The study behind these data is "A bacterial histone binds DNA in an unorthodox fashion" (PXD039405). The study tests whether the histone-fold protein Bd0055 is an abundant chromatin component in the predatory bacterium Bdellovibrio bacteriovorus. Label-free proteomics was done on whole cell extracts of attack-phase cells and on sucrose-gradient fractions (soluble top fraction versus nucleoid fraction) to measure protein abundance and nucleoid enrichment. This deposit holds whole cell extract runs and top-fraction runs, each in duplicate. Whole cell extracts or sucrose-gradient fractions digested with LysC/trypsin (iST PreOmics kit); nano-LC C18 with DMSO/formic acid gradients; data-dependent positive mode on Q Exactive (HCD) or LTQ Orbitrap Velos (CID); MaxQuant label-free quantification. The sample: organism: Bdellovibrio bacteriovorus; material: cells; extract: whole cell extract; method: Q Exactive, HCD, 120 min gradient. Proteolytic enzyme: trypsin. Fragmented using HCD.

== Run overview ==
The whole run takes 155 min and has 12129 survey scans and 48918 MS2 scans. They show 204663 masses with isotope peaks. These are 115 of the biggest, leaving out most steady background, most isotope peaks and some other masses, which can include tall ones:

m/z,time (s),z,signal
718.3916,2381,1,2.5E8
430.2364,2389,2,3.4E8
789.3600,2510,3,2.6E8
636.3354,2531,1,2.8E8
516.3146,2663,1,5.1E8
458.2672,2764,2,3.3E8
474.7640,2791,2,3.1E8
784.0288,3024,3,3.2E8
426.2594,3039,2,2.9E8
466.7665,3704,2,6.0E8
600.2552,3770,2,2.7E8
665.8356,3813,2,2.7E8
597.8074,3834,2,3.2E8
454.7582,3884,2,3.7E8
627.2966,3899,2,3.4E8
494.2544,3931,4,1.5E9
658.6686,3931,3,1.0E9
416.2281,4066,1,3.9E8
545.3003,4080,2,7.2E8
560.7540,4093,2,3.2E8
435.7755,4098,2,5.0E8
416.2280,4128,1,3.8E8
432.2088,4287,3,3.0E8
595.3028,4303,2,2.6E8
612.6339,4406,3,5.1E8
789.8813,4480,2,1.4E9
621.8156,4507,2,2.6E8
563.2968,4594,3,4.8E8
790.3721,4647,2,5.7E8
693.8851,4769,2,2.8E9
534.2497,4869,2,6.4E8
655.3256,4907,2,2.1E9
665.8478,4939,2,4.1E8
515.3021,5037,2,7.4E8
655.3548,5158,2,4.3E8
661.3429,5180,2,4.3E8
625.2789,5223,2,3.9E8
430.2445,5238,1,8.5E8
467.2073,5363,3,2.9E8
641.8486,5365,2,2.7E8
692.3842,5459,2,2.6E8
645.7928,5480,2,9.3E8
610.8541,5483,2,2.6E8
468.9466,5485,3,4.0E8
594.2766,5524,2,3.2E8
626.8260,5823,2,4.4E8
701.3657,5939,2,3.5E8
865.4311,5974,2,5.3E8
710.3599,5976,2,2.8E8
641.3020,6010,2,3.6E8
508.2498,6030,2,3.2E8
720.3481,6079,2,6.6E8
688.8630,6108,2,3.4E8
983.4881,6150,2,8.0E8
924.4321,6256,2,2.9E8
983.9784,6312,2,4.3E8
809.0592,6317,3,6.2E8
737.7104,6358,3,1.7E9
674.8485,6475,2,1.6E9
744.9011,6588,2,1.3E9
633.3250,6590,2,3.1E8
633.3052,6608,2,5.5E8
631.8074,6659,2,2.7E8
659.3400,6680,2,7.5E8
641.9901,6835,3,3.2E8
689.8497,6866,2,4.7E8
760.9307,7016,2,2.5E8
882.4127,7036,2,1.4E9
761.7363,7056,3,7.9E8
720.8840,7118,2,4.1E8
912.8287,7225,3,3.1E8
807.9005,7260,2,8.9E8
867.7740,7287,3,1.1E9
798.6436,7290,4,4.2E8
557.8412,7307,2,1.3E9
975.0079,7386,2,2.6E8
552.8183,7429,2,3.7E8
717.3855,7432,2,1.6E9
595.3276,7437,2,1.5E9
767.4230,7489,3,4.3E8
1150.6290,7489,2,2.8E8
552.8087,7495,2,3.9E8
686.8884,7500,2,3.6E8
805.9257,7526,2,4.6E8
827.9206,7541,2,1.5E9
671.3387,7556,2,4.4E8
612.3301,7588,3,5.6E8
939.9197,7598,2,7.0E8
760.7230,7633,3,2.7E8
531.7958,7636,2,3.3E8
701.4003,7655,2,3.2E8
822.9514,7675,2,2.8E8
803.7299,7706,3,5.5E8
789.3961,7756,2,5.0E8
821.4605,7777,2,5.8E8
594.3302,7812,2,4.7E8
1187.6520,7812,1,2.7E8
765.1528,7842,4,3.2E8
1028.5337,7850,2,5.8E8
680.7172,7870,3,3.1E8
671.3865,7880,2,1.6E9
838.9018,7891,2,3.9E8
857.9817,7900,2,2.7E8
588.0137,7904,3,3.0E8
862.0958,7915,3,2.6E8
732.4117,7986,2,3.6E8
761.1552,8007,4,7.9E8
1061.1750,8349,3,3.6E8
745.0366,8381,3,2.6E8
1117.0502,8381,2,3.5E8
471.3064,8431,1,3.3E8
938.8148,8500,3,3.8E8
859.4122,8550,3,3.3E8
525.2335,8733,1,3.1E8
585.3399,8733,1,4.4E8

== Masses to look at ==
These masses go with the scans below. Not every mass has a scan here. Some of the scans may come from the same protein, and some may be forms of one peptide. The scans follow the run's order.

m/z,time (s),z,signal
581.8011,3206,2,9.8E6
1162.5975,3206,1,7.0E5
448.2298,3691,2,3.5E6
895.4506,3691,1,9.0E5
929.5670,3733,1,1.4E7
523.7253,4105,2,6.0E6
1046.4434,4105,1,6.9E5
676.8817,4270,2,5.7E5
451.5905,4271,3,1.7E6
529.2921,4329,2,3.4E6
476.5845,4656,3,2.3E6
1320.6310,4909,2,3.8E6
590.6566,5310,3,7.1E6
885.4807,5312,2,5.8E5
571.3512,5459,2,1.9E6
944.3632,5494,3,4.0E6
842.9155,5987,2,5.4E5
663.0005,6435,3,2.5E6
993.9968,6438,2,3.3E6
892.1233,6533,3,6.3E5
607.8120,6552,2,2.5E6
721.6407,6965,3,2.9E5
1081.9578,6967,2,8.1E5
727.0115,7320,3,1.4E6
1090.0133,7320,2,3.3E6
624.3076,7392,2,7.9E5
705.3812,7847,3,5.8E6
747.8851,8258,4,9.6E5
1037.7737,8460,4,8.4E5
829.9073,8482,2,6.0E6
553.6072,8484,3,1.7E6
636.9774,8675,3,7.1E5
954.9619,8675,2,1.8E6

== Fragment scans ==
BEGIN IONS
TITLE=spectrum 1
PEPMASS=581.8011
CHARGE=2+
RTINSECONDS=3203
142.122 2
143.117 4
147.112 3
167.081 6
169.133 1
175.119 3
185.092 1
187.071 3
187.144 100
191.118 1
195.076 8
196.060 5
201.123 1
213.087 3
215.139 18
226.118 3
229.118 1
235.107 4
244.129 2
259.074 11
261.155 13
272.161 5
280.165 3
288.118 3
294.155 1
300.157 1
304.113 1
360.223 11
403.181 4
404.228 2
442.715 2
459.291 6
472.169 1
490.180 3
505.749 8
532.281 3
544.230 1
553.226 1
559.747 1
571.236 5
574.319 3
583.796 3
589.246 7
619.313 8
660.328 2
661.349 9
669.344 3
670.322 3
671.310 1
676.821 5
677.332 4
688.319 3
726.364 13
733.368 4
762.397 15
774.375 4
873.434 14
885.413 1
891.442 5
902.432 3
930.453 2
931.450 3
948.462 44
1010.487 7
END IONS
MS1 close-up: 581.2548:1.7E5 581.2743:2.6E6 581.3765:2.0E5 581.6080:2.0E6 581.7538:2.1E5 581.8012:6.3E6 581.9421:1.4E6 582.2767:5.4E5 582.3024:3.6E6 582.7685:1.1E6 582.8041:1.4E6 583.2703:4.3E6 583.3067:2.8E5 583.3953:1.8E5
Peak labels:
ion	m/z
y1 +K	147.112
y2 +N	261.155
y3 +V	360.223
y4 +V	459.291
y5 +D	574.319
y6 +S	661.349
y7 +T	762.397
y8 +E	891.442
y9 +G	948.462
b2 +TL	215.139
b3 +G	272.161
y2-NH3	244.129
y8-H2O	873.434
y9-H2O	930.453
a2	187.144
internal-GE	187.071
internal-GET	288.118
internal-LGE	300.157
internal-TSD	304.113
internal-TSDV	403.181
Suggested sequence: TLGETSDVVNK (0.99)
From: Histidine--tRNA ligase (hisS, P60913)
Likely also present: EM[Oxidation]LDAGVHFGHQTQR, charge 3, m/z 581.27; its peaks: y1 175.119, y4 532.281, y5 669.344, y6 726.364, y8 1010.487

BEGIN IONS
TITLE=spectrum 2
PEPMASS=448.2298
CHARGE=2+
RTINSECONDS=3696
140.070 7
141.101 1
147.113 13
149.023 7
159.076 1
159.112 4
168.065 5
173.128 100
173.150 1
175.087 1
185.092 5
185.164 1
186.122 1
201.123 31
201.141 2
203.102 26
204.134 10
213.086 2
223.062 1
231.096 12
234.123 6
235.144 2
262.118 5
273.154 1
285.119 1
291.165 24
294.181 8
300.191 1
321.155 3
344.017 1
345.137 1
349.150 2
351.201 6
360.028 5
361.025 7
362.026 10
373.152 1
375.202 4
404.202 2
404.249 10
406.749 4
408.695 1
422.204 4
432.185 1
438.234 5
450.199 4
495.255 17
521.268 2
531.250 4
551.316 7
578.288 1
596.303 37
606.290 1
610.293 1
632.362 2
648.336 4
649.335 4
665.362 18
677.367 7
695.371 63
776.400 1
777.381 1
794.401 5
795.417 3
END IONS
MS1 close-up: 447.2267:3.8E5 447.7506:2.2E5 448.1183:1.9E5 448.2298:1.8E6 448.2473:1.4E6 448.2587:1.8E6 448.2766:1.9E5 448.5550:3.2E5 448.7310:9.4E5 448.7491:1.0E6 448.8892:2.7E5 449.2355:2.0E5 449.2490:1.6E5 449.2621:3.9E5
Peak labels:
ion	m/z
y1 +K	147.113
y2 +G	204.134
y3 +S	291.165
y4 +L	404.249
y5 +F	551.316
y6 +N	665.362
y7 +E	794.401
b2 +TE	231.096
b3 +N	345.137
y2-H2O	186.122
y3-H2O	273.154
y6-NH3	648.336
y7-H2O	776.400
y7-NH3	777.381
b2-H2O	213.086
a2	203.102
internal-NFL	375.202
Suggested sequence: TENFLSGK (0.99)
From: Histidine--tRNA ligase (hisS, P60913)

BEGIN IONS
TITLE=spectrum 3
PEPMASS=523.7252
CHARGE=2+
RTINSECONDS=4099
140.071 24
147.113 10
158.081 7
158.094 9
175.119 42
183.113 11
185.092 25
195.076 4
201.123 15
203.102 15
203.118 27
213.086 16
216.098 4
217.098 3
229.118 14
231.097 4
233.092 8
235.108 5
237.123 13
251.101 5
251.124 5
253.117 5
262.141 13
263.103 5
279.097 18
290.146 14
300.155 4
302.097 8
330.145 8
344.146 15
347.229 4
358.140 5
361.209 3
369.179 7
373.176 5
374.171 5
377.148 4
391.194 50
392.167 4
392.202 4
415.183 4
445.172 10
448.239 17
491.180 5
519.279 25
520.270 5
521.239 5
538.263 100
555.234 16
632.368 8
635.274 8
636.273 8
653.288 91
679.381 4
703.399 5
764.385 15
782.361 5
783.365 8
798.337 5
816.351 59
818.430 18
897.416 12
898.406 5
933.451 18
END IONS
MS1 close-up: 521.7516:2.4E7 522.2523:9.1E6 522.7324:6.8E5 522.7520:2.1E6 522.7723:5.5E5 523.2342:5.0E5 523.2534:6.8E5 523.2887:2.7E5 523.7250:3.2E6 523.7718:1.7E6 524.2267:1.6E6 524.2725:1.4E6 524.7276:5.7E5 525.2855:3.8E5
Peak labels:
ion	m/z
y1 +R	175.119
y2 +D	290.146
y3 +T	391.194
y4 +F	538.263
y5 +D	653.288
y6 +Y	816.351
b2 +ET	231.097
y1-NH3	158.094
y3-NH3	374.171
y4-NH3	521.239
y5-H2O	635.274
y6-H2O	798.337
b2-H2O	213.086
b4-H2O	491.180
a2	203.102
internal-DF-CO	235.108
internal-YD-CO	251.101
internal-DF	263.103
internal-YD	279.097
Suggested sequence: ETYDFTDR (0.99)
From: Histidine--tRNA ligase (hisS, P60913)

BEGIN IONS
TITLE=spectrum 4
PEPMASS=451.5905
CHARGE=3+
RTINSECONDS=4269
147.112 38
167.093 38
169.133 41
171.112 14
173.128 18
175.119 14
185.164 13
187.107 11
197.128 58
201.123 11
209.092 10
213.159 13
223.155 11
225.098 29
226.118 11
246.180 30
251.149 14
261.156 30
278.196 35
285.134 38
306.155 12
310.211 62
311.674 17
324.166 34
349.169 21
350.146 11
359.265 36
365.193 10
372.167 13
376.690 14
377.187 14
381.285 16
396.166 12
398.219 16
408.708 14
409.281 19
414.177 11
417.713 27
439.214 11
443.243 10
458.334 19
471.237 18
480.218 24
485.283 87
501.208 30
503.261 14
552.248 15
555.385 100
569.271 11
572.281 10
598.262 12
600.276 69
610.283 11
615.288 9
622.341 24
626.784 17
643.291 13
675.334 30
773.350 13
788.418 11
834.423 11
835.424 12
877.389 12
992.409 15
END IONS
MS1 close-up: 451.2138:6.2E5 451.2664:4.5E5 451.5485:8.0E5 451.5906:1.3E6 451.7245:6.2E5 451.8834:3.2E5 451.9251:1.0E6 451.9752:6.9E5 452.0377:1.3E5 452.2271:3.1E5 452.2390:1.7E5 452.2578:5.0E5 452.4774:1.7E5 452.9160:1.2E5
Peak labels:
ion	m/z
y1 +K	147.112
y2 +V	246.180
y3 +L	359.265
y4 +V	458.334
y5 +P	555.385
y5²⁺	278.196
b2 +VS	187.107
b3 +H	324.166
b4 +F	471.237
b5 +E	600.276
b6²⁺ +P	349.169
b3-H2O	306.155
b8-H2O²⁺	439.214
a5	572.281
internal-PVL	310.211
internal-SHF	372.167
internal-HFE-H2O	396.166
internal-PVLV	409.281
internal-HFE	414.177
internal-SHFE	501.208
Suggested sequence: VSHFEPTPVLVK (0.99)
From: Dihydroorotate dehydrogenase (quinone) (pyrD, Q6MPX3)

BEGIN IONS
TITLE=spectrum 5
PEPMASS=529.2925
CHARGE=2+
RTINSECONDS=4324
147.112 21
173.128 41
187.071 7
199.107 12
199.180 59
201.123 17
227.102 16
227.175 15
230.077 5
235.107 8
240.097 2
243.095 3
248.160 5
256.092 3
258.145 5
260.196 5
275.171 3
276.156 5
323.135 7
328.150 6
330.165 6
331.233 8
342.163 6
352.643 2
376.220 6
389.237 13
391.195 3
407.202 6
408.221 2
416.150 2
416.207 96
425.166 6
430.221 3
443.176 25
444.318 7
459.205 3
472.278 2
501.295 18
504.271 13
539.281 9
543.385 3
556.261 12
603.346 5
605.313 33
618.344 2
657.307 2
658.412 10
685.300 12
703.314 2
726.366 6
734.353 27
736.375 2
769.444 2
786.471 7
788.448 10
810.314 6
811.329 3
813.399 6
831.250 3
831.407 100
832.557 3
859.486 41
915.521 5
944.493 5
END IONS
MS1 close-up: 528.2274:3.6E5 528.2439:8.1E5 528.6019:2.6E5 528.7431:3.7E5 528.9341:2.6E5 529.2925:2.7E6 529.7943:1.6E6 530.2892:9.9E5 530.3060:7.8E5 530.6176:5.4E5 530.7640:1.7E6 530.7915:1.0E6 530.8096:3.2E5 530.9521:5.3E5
Peak labels:
ion	m/z
y1 +K	147.112
y2 +E	276.156
y3 +L	389.237
y4 +D	504.271
y5 +T	605.313
y6 +E	734.353
y7 +P	831.407
y7²⁺	416.207
y8 +L	944.493
b2 +IL	227.175
y2-H2O	258.145
y7-H2O	813.399
y7-H2O²⁺	407.202
a2	199.180
internal-PE-CO	199.107
internal-PE	227.102
internal-PET	328.150
internal-TDL	330.165
internal-PETD	443.176
internal-ETDL	459.205
internal-PETDL	556.261
internal-PETDLE	685.300
Suggested sequence: ILPETDLEK (0.99)
From: DUF1266 domain-containing protein (Bd3309, Q6MI61)
Likely also present: GSEQDVIALK, charge 2, m/z 530.29; its peaks: y2 260.196, y3 331.233, y4 444.318, y5 543.385, y6 658.412, y7 786.471

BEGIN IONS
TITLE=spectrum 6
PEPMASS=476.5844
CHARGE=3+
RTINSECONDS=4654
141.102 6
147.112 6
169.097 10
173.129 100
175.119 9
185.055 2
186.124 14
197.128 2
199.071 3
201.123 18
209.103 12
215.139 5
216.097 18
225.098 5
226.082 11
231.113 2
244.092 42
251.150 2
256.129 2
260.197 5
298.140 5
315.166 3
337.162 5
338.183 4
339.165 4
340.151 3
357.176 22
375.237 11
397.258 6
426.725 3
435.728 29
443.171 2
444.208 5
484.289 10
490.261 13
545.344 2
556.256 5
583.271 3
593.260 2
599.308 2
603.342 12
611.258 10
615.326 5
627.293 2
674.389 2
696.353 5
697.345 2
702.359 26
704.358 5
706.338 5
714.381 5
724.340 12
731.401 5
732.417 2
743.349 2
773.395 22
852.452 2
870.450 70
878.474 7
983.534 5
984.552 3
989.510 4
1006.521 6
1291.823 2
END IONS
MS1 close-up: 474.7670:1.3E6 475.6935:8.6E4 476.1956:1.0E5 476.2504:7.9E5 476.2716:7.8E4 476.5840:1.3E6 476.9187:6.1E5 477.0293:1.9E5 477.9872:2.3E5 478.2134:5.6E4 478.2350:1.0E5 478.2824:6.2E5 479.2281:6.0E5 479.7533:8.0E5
Peak labels:
ion	m/z
y1 +R	175.119
y3 +SL	375.237
y4 +D	490.261
y5 +L	603.342
y6 +Q	731.401
y7 +F	878.474
y8 +Q	1006.521
b6	697.345
y6-NH3	714.381
y8-NH3	989.510
y10-NH3²⁺	599.308
a2	186.124
Suggested sequence: NVAHQFQLDSLR (0.90)
From: DSBA-like thioredoxin domain-containing protein (Bd1520, Q6MMV4)
Likely also present: SLNELPASMSHLK, charge 3, m/z 476.25; its peaks: y1 147.112, b2 201.123, y2 260.197, b3 315.166, y3 397.258, b4 444.208, y4 484.289, y5 615.326, y6 702.359, y7 773.395, y8 870.450, y9 983.534

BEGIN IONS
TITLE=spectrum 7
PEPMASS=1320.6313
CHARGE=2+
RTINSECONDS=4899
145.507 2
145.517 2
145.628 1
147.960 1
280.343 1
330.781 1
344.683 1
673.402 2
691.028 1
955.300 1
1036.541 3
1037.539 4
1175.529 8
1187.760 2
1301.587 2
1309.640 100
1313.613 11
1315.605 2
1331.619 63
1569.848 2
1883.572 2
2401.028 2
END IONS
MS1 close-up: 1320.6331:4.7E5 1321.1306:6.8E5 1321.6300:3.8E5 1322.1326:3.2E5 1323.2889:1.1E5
Peak labels: no ion series assigned
Suggested sequence: unknown

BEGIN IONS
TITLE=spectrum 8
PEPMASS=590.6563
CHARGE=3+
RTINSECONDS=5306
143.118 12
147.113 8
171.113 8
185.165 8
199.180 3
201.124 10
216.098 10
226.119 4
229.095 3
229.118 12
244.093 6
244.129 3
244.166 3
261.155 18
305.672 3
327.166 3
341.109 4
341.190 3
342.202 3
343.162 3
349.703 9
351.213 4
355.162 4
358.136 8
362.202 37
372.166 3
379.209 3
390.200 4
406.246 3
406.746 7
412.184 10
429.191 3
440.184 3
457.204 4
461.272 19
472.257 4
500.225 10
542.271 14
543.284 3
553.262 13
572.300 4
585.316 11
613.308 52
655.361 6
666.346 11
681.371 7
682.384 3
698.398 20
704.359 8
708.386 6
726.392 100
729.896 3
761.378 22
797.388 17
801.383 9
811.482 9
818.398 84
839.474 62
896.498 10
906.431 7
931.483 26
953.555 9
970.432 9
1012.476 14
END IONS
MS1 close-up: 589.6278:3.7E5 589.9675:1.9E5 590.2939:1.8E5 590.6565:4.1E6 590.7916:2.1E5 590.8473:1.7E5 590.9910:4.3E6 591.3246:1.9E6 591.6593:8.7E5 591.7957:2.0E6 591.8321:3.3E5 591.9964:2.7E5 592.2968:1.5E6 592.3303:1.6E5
Peak labels:
ion	m/z
y1 +K	147.113
y2 +N	261.155
y3 +T	362.202
y4 +V	461.272
y6 +NE	704.359
y7 +G	761.378
y8 +G	818.398
y9 +L	931.483
b2 +LG	171.113
b4 +AH	379.209
b5 +Y	542.271
b6 +A	613.308
b7 +L	726.392
b8 +I	839.474
y2-NH3	244.129
y5-H2O	572.300
b7-H2O	708.386
a2	143.118
a4	351.213
a6	585.316
a7	698.398
a8	811.482
internal-VT	201.124
internal-TN	216.098
internal-GGN	229.095
internal-EV	229.118
internal-NE	244.093
internal-NEV	343.162
internal-GGNE	358.136
internal-AHY	372.166
Suggested sequence: LGAHYALILGGNEVTNK (0.50); alternatively IGAHYALILGGNEVTNK (0.50)
Leucine and isoleucine cannot be told apart here.
From: Histidine--tRNA ligase (hisS, P60913)

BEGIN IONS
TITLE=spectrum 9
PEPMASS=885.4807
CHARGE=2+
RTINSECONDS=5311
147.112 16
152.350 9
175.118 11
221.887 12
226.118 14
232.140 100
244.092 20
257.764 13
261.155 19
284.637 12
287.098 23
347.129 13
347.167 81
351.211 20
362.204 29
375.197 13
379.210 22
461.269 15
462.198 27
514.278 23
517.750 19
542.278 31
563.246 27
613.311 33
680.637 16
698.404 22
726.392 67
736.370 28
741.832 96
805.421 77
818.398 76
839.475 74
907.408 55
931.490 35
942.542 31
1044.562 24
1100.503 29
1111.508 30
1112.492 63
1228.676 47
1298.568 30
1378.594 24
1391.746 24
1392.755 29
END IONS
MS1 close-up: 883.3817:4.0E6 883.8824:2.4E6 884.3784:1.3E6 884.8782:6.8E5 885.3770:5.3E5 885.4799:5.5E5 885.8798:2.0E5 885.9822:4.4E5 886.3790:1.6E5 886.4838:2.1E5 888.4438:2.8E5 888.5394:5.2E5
Peak labels:
ion	m/z
y1 +K	147.112
y2 +N	261.155
y3 +T	362.204
y4 +V	461.269
y8	818.398
y9 +L	931.490
y10 +I	1044.562
y12 +AL	1228.676
y13 +Y	1391.746
b4	379.210
b5 +Y	542.278
b6 +A	613.311
b7 +L	726.392
b8 +I	839.475
y10-NH3²⁺	514.278
a4	351.211
y13 13C	1392.755
Suggested sequence: LGAHYALILGGNEVTNK (0.50); alternatively IGAHYALILGGNEVTNK (0.50)
Leucine and isoleucine cannot be told apart here.
From: Histidine--tRNA ligase (hisS, P60913)

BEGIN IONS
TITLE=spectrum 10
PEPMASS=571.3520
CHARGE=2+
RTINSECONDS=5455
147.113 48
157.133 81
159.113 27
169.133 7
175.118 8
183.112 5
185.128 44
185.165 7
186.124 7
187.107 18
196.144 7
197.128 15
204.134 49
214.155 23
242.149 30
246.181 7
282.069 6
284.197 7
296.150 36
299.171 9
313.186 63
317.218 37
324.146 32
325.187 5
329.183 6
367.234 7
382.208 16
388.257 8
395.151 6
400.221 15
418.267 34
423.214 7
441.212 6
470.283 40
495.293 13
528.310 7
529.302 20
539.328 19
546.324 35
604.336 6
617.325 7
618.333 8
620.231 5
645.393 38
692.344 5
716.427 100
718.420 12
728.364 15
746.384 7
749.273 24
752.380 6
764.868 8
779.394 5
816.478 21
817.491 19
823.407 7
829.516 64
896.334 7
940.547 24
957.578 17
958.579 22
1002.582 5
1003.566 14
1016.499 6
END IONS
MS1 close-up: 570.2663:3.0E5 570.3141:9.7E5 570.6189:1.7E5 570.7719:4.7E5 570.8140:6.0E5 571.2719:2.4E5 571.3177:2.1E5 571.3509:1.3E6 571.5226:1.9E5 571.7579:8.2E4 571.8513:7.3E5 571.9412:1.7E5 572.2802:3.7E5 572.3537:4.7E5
Peak labels:
ion	m/z
y1 +K	147.113
y2 +G	204.134
y3 +L	317.218
y4 +T	418.267
y5 +Q	546.324
y6 +V	645.393
y7 +A	716.427
y8 +I	829.516
y9 +Q	957.578
b2 +AL	185.128
b3 +Q	313.186
y2-H2O	186.124
y2-NH3	187.107
y5-H2O	528.310
y5-NH3	529.302
y9-NH3	940.547
y9-H2O²⁺	470.283
a2	157.133
internal-LQ-CO	214.155
internal-LQ	242.149
internal-IAV	284.197
internal-AVQ	299.171
internal-VQT	329.183
internal-AVQT	400.221
Suggested sequence: ALQIAVQTLGK (0.99)
From: Dihydroorotate dehydrogenase (quinone) (pyrD, Q6MPX3)
Likely also present: HWVITDALGK, charge 2, m/z 570.31; its peaks: b2 324.146, y4 388.257, b3 423.214, y8 816.478, b7 823.407

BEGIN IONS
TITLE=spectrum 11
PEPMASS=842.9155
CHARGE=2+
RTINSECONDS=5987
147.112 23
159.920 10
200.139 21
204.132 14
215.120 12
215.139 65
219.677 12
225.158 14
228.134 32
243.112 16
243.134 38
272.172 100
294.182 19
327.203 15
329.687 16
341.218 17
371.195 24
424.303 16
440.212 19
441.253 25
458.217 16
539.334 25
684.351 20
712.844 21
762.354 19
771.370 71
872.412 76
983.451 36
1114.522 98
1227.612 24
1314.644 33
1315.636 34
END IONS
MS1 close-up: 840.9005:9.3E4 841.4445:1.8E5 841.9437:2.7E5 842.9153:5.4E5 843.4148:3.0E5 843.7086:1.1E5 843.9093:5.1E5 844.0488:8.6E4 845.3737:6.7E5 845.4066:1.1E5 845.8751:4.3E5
Peak labels:
ion	m/z
y1 +K	147.112
y2 +F	294.182
y3 +F	441.253
y6 +SQD	771.370
y7 +T	872.412
y9 +NQ	1114.522
y10 +L	1227.612
y11 +S	1314.644
b2 +LE	243.134
b3 +Q	371.195
b4 +S	458.217
y8-NH3	983.451
y12-H2O²⁺	712.844
b4-H2O	440.212
a2	215.139
internal-LN-CO	200.139
internal-LN	228.134
internal-NQ	243.112
y11 13C	1315.636
Suggested sequence: LEQSLNQTSQDFFK (0.99)
From: Histidine--tRNA ligase (hisS, P60913)

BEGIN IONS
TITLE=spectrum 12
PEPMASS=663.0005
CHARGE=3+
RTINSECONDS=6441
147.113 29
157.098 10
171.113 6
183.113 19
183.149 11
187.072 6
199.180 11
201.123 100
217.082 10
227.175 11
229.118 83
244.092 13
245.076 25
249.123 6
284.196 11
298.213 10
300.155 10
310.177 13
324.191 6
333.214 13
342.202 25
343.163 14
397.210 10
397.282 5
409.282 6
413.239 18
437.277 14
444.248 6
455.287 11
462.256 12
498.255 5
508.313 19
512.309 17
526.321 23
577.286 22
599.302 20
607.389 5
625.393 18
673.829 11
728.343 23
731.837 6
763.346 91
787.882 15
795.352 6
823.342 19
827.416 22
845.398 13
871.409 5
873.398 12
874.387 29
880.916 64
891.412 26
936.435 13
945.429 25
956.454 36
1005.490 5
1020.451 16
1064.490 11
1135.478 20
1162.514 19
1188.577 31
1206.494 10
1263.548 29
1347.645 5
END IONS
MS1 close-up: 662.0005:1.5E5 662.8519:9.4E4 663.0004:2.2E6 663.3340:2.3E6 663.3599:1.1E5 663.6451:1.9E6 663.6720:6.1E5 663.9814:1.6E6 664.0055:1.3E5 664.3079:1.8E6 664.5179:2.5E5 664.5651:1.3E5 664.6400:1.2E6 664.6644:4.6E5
Peak labels:
ion	m/z
y1 +K	147.113
y3 +SV	333.214
y4 +E	462.256
y5 +D	577.286
y7 +GE	763.346
y8 +Q	891.412
y9 +E	1020.451
y10 +D	1135.478
y12 +GA	1263.548
b2 +EV	229.118
b3 +I	342.202
b4 +I	455.287
b5 +A	526.321
b6 +V	625.393
y4-H2O	444.248
y8-H2O	873.398
y8-NH3	874.387
b3-H2O	324.191
b4-H2O	437.277
b5-H2O	508.313
b6-H2O	607.389
a2	201.123
internal-VG	157.098
internal-AV	171.113
internal-AD	187.072
internal-II-CO	199.180
internal-ES	217.082
internal-II	227.175
internal-GAD	244.092
internal-DE	245.076
internal-IAV	284.196
internal-IIA	298.213
internal-VGAD	343.163
internal-VIIA	397.282
Suggested sequence: EVIIAVVGADEQGEDESVK (0.99)
From: Histidine--tRNA ligase (hisS, P60913)

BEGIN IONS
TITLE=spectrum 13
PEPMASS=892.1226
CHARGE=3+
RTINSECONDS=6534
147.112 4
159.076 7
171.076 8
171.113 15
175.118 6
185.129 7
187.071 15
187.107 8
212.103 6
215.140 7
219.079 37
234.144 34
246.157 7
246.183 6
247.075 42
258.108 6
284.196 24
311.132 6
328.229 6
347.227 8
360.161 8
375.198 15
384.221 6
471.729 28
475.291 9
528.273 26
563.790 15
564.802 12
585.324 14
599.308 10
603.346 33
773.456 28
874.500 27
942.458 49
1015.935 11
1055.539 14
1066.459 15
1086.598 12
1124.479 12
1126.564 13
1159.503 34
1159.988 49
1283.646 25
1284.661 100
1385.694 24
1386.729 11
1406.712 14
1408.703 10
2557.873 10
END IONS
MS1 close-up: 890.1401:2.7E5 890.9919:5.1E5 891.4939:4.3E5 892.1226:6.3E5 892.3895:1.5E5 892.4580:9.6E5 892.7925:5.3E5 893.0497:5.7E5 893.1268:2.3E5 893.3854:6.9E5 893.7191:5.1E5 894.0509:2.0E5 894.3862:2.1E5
Peak labels: no ion series assigned
Suggested sequence: unidentified

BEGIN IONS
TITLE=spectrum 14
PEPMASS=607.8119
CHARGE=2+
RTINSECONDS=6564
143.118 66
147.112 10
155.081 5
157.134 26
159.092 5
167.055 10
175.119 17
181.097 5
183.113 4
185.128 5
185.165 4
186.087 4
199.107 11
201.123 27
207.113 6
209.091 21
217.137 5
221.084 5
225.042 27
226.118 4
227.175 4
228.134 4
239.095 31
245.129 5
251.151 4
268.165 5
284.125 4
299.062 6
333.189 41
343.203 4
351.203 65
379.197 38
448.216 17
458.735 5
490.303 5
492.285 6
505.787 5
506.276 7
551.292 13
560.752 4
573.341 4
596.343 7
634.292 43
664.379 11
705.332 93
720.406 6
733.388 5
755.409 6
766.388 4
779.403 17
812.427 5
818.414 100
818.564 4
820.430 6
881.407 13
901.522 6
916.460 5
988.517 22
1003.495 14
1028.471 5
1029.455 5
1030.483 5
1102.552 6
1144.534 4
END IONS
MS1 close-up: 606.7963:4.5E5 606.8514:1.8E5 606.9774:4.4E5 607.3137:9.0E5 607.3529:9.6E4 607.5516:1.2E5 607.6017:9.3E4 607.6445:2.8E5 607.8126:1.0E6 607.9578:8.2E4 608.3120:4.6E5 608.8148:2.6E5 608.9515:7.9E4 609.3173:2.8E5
Peak labels:
ion	m/z
y1 +R	175.119
y3 +AS	333.189
y4 +D	448.216
y5 +W	634.292
y6 +A	705.332
y7 +L	818.414
y9 +GI	988.517
b3 +EPG	284.125
y2-NH3	245.129
b2-H2O	209.091
b4-H2O	379.197
b5-H2O	492.285
a2	199.107
internal-PG	155.081
internal-LA-CO	157.134
internal-LA	185.128
internal-IL	227.175
internal-PGI	268.165
imm(W)	159.092
Suggested sequence: EPGILAWDASR (0.99)
From: DUF1266 domain-containing protein (Bd3309, Q6MI61)

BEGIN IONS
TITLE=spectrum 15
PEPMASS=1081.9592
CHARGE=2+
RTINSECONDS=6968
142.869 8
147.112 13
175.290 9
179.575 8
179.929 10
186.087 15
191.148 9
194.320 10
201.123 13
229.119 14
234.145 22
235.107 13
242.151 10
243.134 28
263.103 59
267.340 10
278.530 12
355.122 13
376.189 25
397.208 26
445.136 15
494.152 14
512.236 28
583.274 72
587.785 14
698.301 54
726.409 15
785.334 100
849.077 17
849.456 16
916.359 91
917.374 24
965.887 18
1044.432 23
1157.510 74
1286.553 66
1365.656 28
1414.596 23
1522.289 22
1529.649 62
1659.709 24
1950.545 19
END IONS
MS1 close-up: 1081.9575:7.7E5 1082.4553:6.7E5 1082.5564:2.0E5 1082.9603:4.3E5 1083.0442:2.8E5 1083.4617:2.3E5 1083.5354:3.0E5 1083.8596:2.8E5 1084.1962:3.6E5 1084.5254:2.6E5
Peak labels:
ion	m/z
y1 +K	147.112
y2 +S	234.145
y3 +Y	397.208
y4 +D	512.236
y5 +A	583.274
y6 +D	698.301
y7 +S	785.334
y8 +M	916.359
y9 +Q	1044.432
y10 +L	1157.510
y11 +E	1286.553
y12 +Q	1414.596
y13 +D	1529.649
b2 +FD	263.103
b3 +L	376.189
a2	235.107
internal-DL-CO	201.123
internal-DL	229.119
internal-LQ	242.151
internal-LE	243.134
Suggested sequence: FDLEEDQELQMSDADYSK (0.99)
From: DUF1266 domain-containing protein (Bd3309, Q6MI61)

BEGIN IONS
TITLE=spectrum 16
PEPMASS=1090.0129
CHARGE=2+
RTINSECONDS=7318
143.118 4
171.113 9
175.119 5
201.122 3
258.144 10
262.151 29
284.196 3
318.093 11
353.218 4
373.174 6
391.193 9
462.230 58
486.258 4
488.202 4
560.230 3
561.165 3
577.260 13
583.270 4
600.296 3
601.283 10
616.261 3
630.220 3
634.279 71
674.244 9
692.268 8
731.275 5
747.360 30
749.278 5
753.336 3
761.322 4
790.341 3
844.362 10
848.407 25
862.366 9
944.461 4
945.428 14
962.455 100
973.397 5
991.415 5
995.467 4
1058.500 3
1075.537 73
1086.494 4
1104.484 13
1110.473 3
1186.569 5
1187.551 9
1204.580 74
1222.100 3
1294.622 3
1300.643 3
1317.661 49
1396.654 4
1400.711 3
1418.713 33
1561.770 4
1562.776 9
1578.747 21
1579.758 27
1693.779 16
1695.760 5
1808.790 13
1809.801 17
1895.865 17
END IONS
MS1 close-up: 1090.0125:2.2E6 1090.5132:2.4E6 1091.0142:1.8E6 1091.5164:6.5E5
Peak labels:
ion	m/z
y1 +R	175.119
y2 +S	262.151
y3 +E	391.193
y4 +A	462.230
y5 +D	577.260
y6 +G	634.279
y7 +L	747.360
y8 +T	848.407
y9 +N	962.455
y10 +I	1075.537
y11 +E	1204.580
y12 +L	1317.661
y13 +T	1418.713
y14 +C[Carbamidomethyl]	1578.747
y15 +D	1693.779
y16 +D	1808.790
b2 +IG	171.113
b3 +I	284.196
b5 +SD	486.258
b6 +D	601.283
b7 +C[Carbamidomethyl]	761.322
b8 +T	862.366
b10 +LE	1104.484
y5-NH3	560.230
y6-H2O	616.261
y9-NH3	945.428
y10-NH3	1058.500
y11-H2O	1186.569
y11-NH3	1187.551
y12-NH3	1300.643
y13-H2O	1400.711
b4-H2O	353.218
b6-H2O	583.270
a2	143.118
internal-IS	201.122
internal-GIS	258.144
internal-SDD	318.093
internal-GISD	373.174
y14 13C	1579.758
y16 13C	1809.801
Suggested sequence: IGISDDC[Carbamidomethyl]TLEINTLGDAESR (0.99)
From: Histidine--tRNA ligase (hisS, P60913)

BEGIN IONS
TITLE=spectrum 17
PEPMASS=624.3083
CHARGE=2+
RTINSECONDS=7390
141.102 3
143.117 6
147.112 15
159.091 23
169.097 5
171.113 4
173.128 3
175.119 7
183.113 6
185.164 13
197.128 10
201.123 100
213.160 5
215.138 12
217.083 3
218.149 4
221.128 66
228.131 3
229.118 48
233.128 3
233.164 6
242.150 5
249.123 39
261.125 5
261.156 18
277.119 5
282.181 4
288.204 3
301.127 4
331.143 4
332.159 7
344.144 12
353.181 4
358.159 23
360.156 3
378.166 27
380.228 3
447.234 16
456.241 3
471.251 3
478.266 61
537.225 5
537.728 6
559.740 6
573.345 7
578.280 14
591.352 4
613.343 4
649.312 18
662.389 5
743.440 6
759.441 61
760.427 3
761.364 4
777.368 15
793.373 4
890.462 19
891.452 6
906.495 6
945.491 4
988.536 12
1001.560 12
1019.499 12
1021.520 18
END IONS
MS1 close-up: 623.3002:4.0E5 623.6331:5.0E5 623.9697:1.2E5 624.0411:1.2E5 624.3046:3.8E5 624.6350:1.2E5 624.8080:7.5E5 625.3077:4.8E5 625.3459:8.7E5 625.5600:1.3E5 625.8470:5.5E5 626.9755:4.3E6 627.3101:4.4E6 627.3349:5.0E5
Peak labels:
ion	m/z
y1 +K	147.112
y2 +N	261.156
y3 +W	447.234
y4 +M	578.280
y5 +A	649.312
y6 +Q	777.368
y7 +L	890.462
y8 +E	1019.499
b2 +DL	229.118
b3 +E	358.159
b4 +L	471.251
a2	201.123
internal-QAM	331.143
imm(W)	159.091
Suggested sequence: DLELQAMWNK (0.99)
From: Dihydroorotate dehydrogenase (quinone) (pyrD, Q6MPX3)

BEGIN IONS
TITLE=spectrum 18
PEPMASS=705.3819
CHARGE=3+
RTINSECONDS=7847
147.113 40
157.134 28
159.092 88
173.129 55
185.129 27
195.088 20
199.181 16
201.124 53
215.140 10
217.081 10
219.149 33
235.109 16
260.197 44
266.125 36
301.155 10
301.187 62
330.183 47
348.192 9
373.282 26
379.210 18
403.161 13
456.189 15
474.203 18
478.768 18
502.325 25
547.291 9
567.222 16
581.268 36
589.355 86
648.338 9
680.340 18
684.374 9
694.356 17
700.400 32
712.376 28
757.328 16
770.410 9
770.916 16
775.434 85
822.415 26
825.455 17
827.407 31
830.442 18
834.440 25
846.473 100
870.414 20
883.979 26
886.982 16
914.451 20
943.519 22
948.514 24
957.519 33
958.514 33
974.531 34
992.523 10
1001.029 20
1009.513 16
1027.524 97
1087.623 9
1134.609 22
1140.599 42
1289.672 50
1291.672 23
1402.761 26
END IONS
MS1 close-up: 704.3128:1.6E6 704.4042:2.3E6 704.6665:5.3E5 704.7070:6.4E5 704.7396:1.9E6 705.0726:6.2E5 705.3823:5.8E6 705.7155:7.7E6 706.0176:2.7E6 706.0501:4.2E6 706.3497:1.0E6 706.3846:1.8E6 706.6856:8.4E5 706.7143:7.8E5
Peak labels:
ion	m/z
y1 +K	147.113
y2 +L	260.197
y3 +I	373.282
y4 +E	502.325
y5 +S	589.355
y6 +W	775.434
y7 +A	846.473
y8 +Q	974.531
y9 +I	1087.623
y11 +SD	1289.672
y12 +L	1402.761
y13²⁺ +H	770.410
y15²⁺ +AG	834.440
y16²⁺ +V	883.979
y17²⁺ +F	957.519
y18²⁺ +S	1001.029
b2 +LS	201.124
b3 +F	348.192
b7	712.376
b8 +L	825.455
b10 +SD	1027.524
b11 +I	1140.599
y8-H2O²⁺	478.768
y17-H2O²⁺	948.514
y18-NH3²⁺	992.523
b3-H2O	330.183
b10-H2O	1009.513
a2	173.129
internal-GH	195.088
internal-SE	217.081
internal-SF	235.109
internal-AGH	266.125
internal-AGHL	379.210
internal-WSE	403.161
imm(W)	159.092
y13²⁺ 13C	770.916
Suggested sequence: LSFVAGHLSDIQAWSEILK (0.99)
From: DUF1266 domain-containing protein (Bd3309, Q6MI61)

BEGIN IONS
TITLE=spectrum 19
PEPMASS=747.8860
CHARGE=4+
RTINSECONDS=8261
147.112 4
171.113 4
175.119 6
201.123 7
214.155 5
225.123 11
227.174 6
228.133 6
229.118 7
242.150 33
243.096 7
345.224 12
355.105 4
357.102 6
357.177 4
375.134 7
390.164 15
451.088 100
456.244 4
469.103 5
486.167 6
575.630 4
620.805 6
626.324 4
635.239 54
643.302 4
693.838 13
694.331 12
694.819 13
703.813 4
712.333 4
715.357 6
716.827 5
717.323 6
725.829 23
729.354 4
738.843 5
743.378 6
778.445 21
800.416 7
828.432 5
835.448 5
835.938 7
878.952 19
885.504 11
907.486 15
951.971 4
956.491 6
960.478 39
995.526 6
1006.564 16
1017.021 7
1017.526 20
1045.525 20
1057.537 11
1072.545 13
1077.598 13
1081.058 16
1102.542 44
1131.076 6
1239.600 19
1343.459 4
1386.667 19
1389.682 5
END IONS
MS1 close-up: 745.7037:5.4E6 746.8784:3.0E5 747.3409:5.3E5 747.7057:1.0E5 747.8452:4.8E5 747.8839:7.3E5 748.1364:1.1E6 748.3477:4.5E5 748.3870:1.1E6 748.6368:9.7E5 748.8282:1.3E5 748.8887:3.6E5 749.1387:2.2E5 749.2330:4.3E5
Peak labels:
ion	m/z
y1 +R	175.119
y3 +VA	345.224
y9	1045.525
y10 +G	1102.542
y11 +H	1239.600
y12 +F	1386.667
y12²⁺	693.838
y13²⁺ +V	743.378
y15²⁺ +AL	835.448
y16²⁺ +S	878.952
y17²⁺ +Y	960.478
y18²⁺ +I	1017.021
y19²⁺ +Q	1081.058
b2 +LQ	242.150
b7	729.354
b8 +V	828.432
b9 +Q	956.491
y17-NH3²⁺	951.971
y19-NH3²⁺	1072.545
b2-NH3	225.123
b7-NH3	712.333
a2	214.155
internal-GADL	357.177
internal-MGAD	375.134
internal-DLVQ	456.244
Suggested sequence: LQMGADLVQIYSALVFHGPGFFHDVAR (0.99)
From: Dihydroorotate dehydrogenase (quinone) (pyrD, Q6MPX3)

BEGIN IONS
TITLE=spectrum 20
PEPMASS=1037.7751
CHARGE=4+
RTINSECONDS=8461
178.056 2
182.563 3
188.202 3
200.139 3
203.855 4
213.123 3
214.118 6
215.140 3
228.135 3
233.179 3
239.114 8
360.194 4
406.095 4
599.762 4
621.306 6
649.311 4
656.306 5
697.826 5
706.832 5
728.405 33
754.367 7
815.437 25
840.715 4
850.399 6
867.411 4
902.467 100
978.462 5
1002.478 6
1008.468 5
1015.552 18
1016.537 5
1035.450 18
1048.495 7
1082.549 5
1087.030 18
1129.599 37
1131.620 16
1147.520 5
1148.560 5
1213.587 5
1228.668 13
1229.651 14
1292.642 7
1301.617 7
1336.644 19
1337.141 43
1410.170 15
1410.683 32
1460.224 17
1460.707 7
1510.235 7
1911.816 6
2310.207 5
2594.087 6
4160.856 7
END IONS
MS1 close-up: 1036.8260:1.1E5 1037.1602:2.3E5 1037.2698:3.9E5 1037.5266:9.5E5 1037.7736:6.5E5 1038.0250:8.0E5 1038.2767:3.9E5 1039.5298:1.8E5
Peak labels:
ion	m/z
y7	728.405
y8 +S	815.437
y9 +S	902.467
y10 +I	1015.552
y11 +N	1129.599
y12 +V	1228.668
b2 +HT	239.114
b10	1035.450
b11²⁺ +Y	599.762
b12²⁺ +L	656.306
b13²⁺ +T	706.832
b24²⁺	1336.644
b25²⁺ +F	1410.170
b13-H2O²⁺	697.826
b14-H2O²⁺	754.367
internal-NI-CO	200.139
internal-VN	214.118
internal-LT	215.140
internal-NI	228.135
b24²⁺ 13C	1337.141
b25²⁺ 13C	1410.683
Suggested sequence: HTPNNDAVADYLTLVDQFRPFADAFVVNISSPNTAGLR with an M+2 precursor (0.80); alternatively HTPNNDAVADYLTLVDQ[Deamidated]FRPFADAFVVNISSPNTAGLR with an M+1 precursor (0.10)
A deamidated peptide is hard to tell from a heavier isotope of the unmodified one.
From: Dihydroorotate dehydrogenase (quinone) (pyrD, Q6MPX3)

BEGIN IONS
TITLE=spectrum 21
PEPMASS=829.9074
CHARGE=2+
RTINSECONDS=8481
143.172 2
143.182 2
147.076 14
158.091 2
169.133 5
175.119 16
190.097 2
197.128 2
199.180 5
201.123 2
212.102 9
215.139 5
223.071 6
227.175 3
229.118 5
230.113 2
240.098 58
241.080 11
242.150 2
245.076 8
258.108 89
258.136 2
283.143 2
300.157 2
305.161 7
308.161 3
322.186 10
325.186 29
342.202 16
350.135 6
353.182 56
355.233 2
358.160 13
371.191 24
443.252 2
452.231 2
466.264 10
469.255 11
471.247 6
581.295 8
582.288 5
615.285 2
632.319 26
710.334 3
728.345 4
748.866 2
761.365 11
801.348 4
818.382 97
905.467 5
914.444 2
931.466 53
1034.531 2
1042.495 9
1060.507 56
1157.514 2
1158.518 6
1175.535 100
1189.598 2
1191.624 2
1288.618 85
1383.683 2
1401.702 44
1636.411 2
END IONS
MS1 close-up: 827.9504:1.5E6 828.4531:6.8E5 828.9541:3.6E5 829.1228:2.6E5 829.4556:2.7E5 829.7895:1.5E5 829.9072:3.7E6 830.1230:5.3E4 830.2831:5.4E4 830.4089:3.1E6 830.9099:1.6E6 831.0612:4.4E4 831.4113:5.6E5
Peak labels:
ion	m/z
y1 +R	175.119
y2 +F	322.186
y3 +F	469.255
y4 +Y	632.319
y5 +E	761.365
y6 +G	818.382
y7 +I	931.466
y8 +E	1060.507
y9 +D	1175.535
y10 +L	1288.618
y11 +I	1401.702
b2 +EQ	258.108
b3 +I	371.191
b6 +LDE	728.345
y1-NH3	158.091
y2-NH3	305.161
y3-NH3	452.231
y6-NH3	801.348
y7-NH3	914.444
y8-H2O	1042.495
y9-H2O	1157.514
y9-NH3	1158.518
y11-H2O	1383.683
b2-H2O	240.098
b2-NH3	241.080
b3-H2O	353.182
b4-H2O	466.264
b5-H2O	581.295
b6-H2O	710.334
a2	230.113
internal-IL-CO	199.180
internal-LD-CO	201.123
internal-IL	227.175
internal-LD	229.118
internal-QI	242.150
internal-DE	245.076
internal-EIG	300.157
internal-ILD	342.202
internal-GEY	350.135
internal-QIL	355.233
internal-LDE	358.160
internal-ILDE	471.247
Suggested sequence: EQILDEIGEYFFR (0.99)
From: DUF1266 domain-containing protein (Bd3309, Q6MI61)

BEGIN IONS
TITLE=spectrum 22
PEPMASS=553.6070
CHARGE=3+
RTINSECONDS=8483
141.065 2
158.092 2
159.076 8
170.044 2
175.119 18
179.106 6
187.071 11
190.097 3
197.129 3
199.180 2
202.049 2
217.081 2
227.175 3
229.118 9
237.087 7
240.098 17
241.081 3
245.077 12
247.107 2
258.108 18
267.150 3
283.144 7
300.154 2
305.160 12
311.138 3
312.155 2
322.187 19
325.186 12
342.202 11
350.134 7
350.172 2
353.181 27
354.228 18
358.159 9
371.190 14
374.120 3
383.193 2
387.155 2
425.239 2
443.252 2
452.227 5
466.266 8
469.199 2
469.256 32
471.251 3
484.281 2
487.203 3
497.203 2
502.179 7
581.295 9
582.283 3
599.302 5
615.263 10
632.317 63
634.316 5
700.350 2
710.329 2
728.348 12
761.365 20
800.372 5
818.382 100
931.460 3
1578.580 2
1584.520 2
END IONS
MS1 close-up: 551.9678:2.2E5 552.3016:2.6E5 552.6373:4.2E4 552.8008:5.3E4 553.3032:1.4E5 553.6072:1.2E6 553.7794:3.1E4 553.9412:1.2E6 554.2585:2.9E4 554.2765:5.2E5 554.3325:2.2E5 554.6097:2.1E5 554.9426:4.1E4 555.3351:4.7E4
The same neutral mass as scan 21, at another charge and at about the same time. Recurring here: that scan's b6, y1, y2, y3, y4, y5, y6 and y7.
Peak labels:
ion	m/z
y1 +R	175.119
y2 +F	322.187
y3 +F	469.256
y4 +Y	632.317
y5 +E	761.365
y6 +G	818.382
y7 +I	931.460
b2 +EQ	258.108
b3 +I	371.190
b4 +L	484.281
b5 +D	599.302
b6 +E	728.348
y1-NH3	158.092
y2-NH3	305.160
y3-NH3	452.227
y6-H2O	800.372
b2-H2O	240.098
b2-NH3	241.081
b3-H2O	353.181
b4-H2O	466.266
b5-H2O	581.295
b5-NH3	582.283
b6-H2O	710.329
a6	700.350
internal-GE-CO	159.076
internal-GE	187.071
internal-IL-CO	199.180
internal-DE-CO	217.081
internal-IL	227.175
internal-LD	229.118
internal-DE	245.077
internal-YF-CO	283.144
internal-EIG	300.154
internal-YF	311.138
internal-ILD	342.202
internal-GEY	350.134
internal-LDE	358.159
internal-GEYF	497.203
Suggested sequence: EQILDEIGEYFFR (0.99)
From: DUF1266 domain-containing protein (Bd3309, Q6MI61)

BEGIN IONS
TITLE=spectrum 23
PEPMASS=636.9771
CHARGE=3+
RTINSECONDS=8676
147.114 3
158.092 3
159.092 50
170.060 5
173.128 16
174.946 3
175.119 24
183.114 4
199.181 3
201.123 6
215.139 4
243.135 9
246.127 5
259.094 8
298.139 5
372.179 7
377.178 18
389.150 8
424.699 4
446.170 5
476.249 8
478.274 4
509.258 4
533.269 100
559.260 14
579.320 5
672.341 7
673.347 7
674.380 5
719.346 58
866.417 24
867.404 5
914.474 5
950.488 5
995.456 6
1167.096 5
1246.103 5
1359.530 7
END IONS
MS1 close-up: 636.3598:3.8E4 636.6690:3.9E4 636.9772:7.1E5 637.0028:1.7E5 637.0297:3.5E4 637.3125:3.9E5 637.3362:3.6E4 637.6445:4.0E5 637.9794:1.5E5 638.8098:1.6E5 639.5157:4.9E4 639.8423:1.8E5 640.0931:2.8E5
Peak labels:
ion	m/z
y1 +R	175.119
y3 +SD	377.178
y4 +V	476.249
y5 +G	533.269
y6 +W	719.346
y7 +F	866.417
y8 +E	995.456
b3 +LDC[Carbamidomethyl]	389.150
b5 +LG	559.260
b6 +I	672.341
b8 +LE	914.474
y1-NH3	158.092
y7-H2O²⁺	424.699
a2	201.123
internal-LE-CO	215.139
internal-LE	243.135
internal-EE	259.094
internal-LEE	372.179
internal-DC[Carbamidomethyl]LG	446.170
imm(W)	159.092
Suggested sequence: LDC[Carbamidomethyl]LGILEEFWGVSDR (0.99)
From: DUF1266 domain-containing protein (Bd3309, Q6MI61)

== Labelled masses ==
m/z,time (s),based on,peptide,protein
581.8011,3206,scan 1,TLGETSDVVNK,hisS
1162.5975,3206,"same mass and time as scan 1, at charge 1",TLGETSDVVNK,hisS
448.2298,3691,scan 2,TENFLSGK,hisS
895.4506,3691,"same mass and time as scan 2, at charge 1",TENFLSGK,hisS
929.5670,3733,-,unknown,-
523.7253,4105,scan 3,ETYDFTDR,hisS
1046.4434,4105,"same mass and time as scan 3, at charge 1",ETYDFTDR,hisS
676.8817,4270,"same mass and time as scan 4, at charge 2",VSHFEPTPVLVK,pyrD
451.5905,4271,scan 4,VSHFEPTPVLVK,pyrD
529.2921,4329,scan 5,ILPETDLEK,DUF1266 domain-containing protein (Q6MI61)
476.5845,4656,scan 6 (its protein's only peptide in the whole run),NVAHQFQLDSLR,DSBA-like thioredoxin domain-containing protein (Q6MMV4) (rests on one peptide)
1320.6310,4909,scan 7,unknown,-
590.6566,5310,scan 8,LGAHYALILGGNEVTNK (I or L uncertain),hisS
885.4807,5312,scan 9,LGAHYALILGGNEVTNK (I or L uncertain),hisS
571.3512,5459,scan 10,ALQIAVQTLGK,pyrD
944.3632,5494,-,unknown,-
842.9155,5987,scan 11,LEQSLNQTSQDFFK,hisS
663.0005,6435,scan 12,EVIIAVVGADEQGEDESVK,hisS
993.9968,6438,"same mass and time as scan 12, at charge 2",EVIIAVVGADEQGEDESVK,hisS
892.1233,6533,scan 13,unknown,-
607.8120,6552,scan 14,EPGILAWDASR,DUF1266 domain-containing protein (Q6MI61)
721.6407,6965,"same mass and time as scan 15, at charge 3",FDLEEDQELQMSDADYSK,DUF1266 domain-containing protein (Q6MI61)
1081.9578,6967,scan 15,FDLEEDQELQMSDADYSK,DUF1266 domain-containing protein (Q6MI61)
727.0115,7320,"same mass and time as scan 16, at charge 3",IGISDDC[Carbamidomethyl]TLEINTLGDAESR,hisS
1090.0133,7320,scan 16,IGISDDC[Carbamidomethyl]TLEINTLGDAESR,hisS
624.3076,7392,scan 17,DLELQAMWNK,pyrD
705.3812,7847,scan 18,LSFVAGHLSDIQAWSEILK,DUF1266 domain-containing protein (Q6MI61)
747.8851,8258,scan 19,LQMGADLVQIYSALVFHGPGFFHDVAR,pyrD
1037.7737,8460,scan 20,HTPNNDAVADYLTLVDQFRPFADAFVVNISSPNTAGLR with an M+2 precursor (uncertain),pyrD
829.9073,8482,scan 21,EQILDEIGEYFFR,DUF1266 domain-containing protein (Q6MI61)
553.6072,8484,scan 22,EQILDEIGEYFFR,DUF1266 domain-containing protein (Q6MI61)
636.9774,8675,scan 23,LDC[Carbamidomethyl]LGILEEFWGVSDR,DUF1266 domain-containing protein (Q6MI61)
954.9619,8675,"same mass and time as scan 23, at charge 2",LDC[Carbamidomethyl]LGILEEFWGVSDR,DUF1266 domain-containing protein (Q6MI61)

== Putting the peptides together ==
- Scans 1, 2, 3, 8, 9, 11, 12 and 16: 7 peptides of Histidine--tRNA ligase (hisS, P60913). These scans cover residues 55-73, 155-174, 225-238, 325-343, 355-362 and 373-389 of its 416 residues.
- Scans 4, 10, 17, 19 and 20: 5 peptides of Dihydroorotate dehydrogenase (quinone) (pyrD, Q6MPX3). These scans cover residues 93-102, 137-174, 193-204, 262-272 and 295-321 of its 327 residues.
- Scans 5, 14, 15, 18, 21, 22 and 23: 6 peptides of DUF1266 domain-containing protein (Bd3309, Q6MI61). These scans cover residues 4-12, 51-63, 74-89, 135-152, 166-176 and 183-201 of its 256 residues.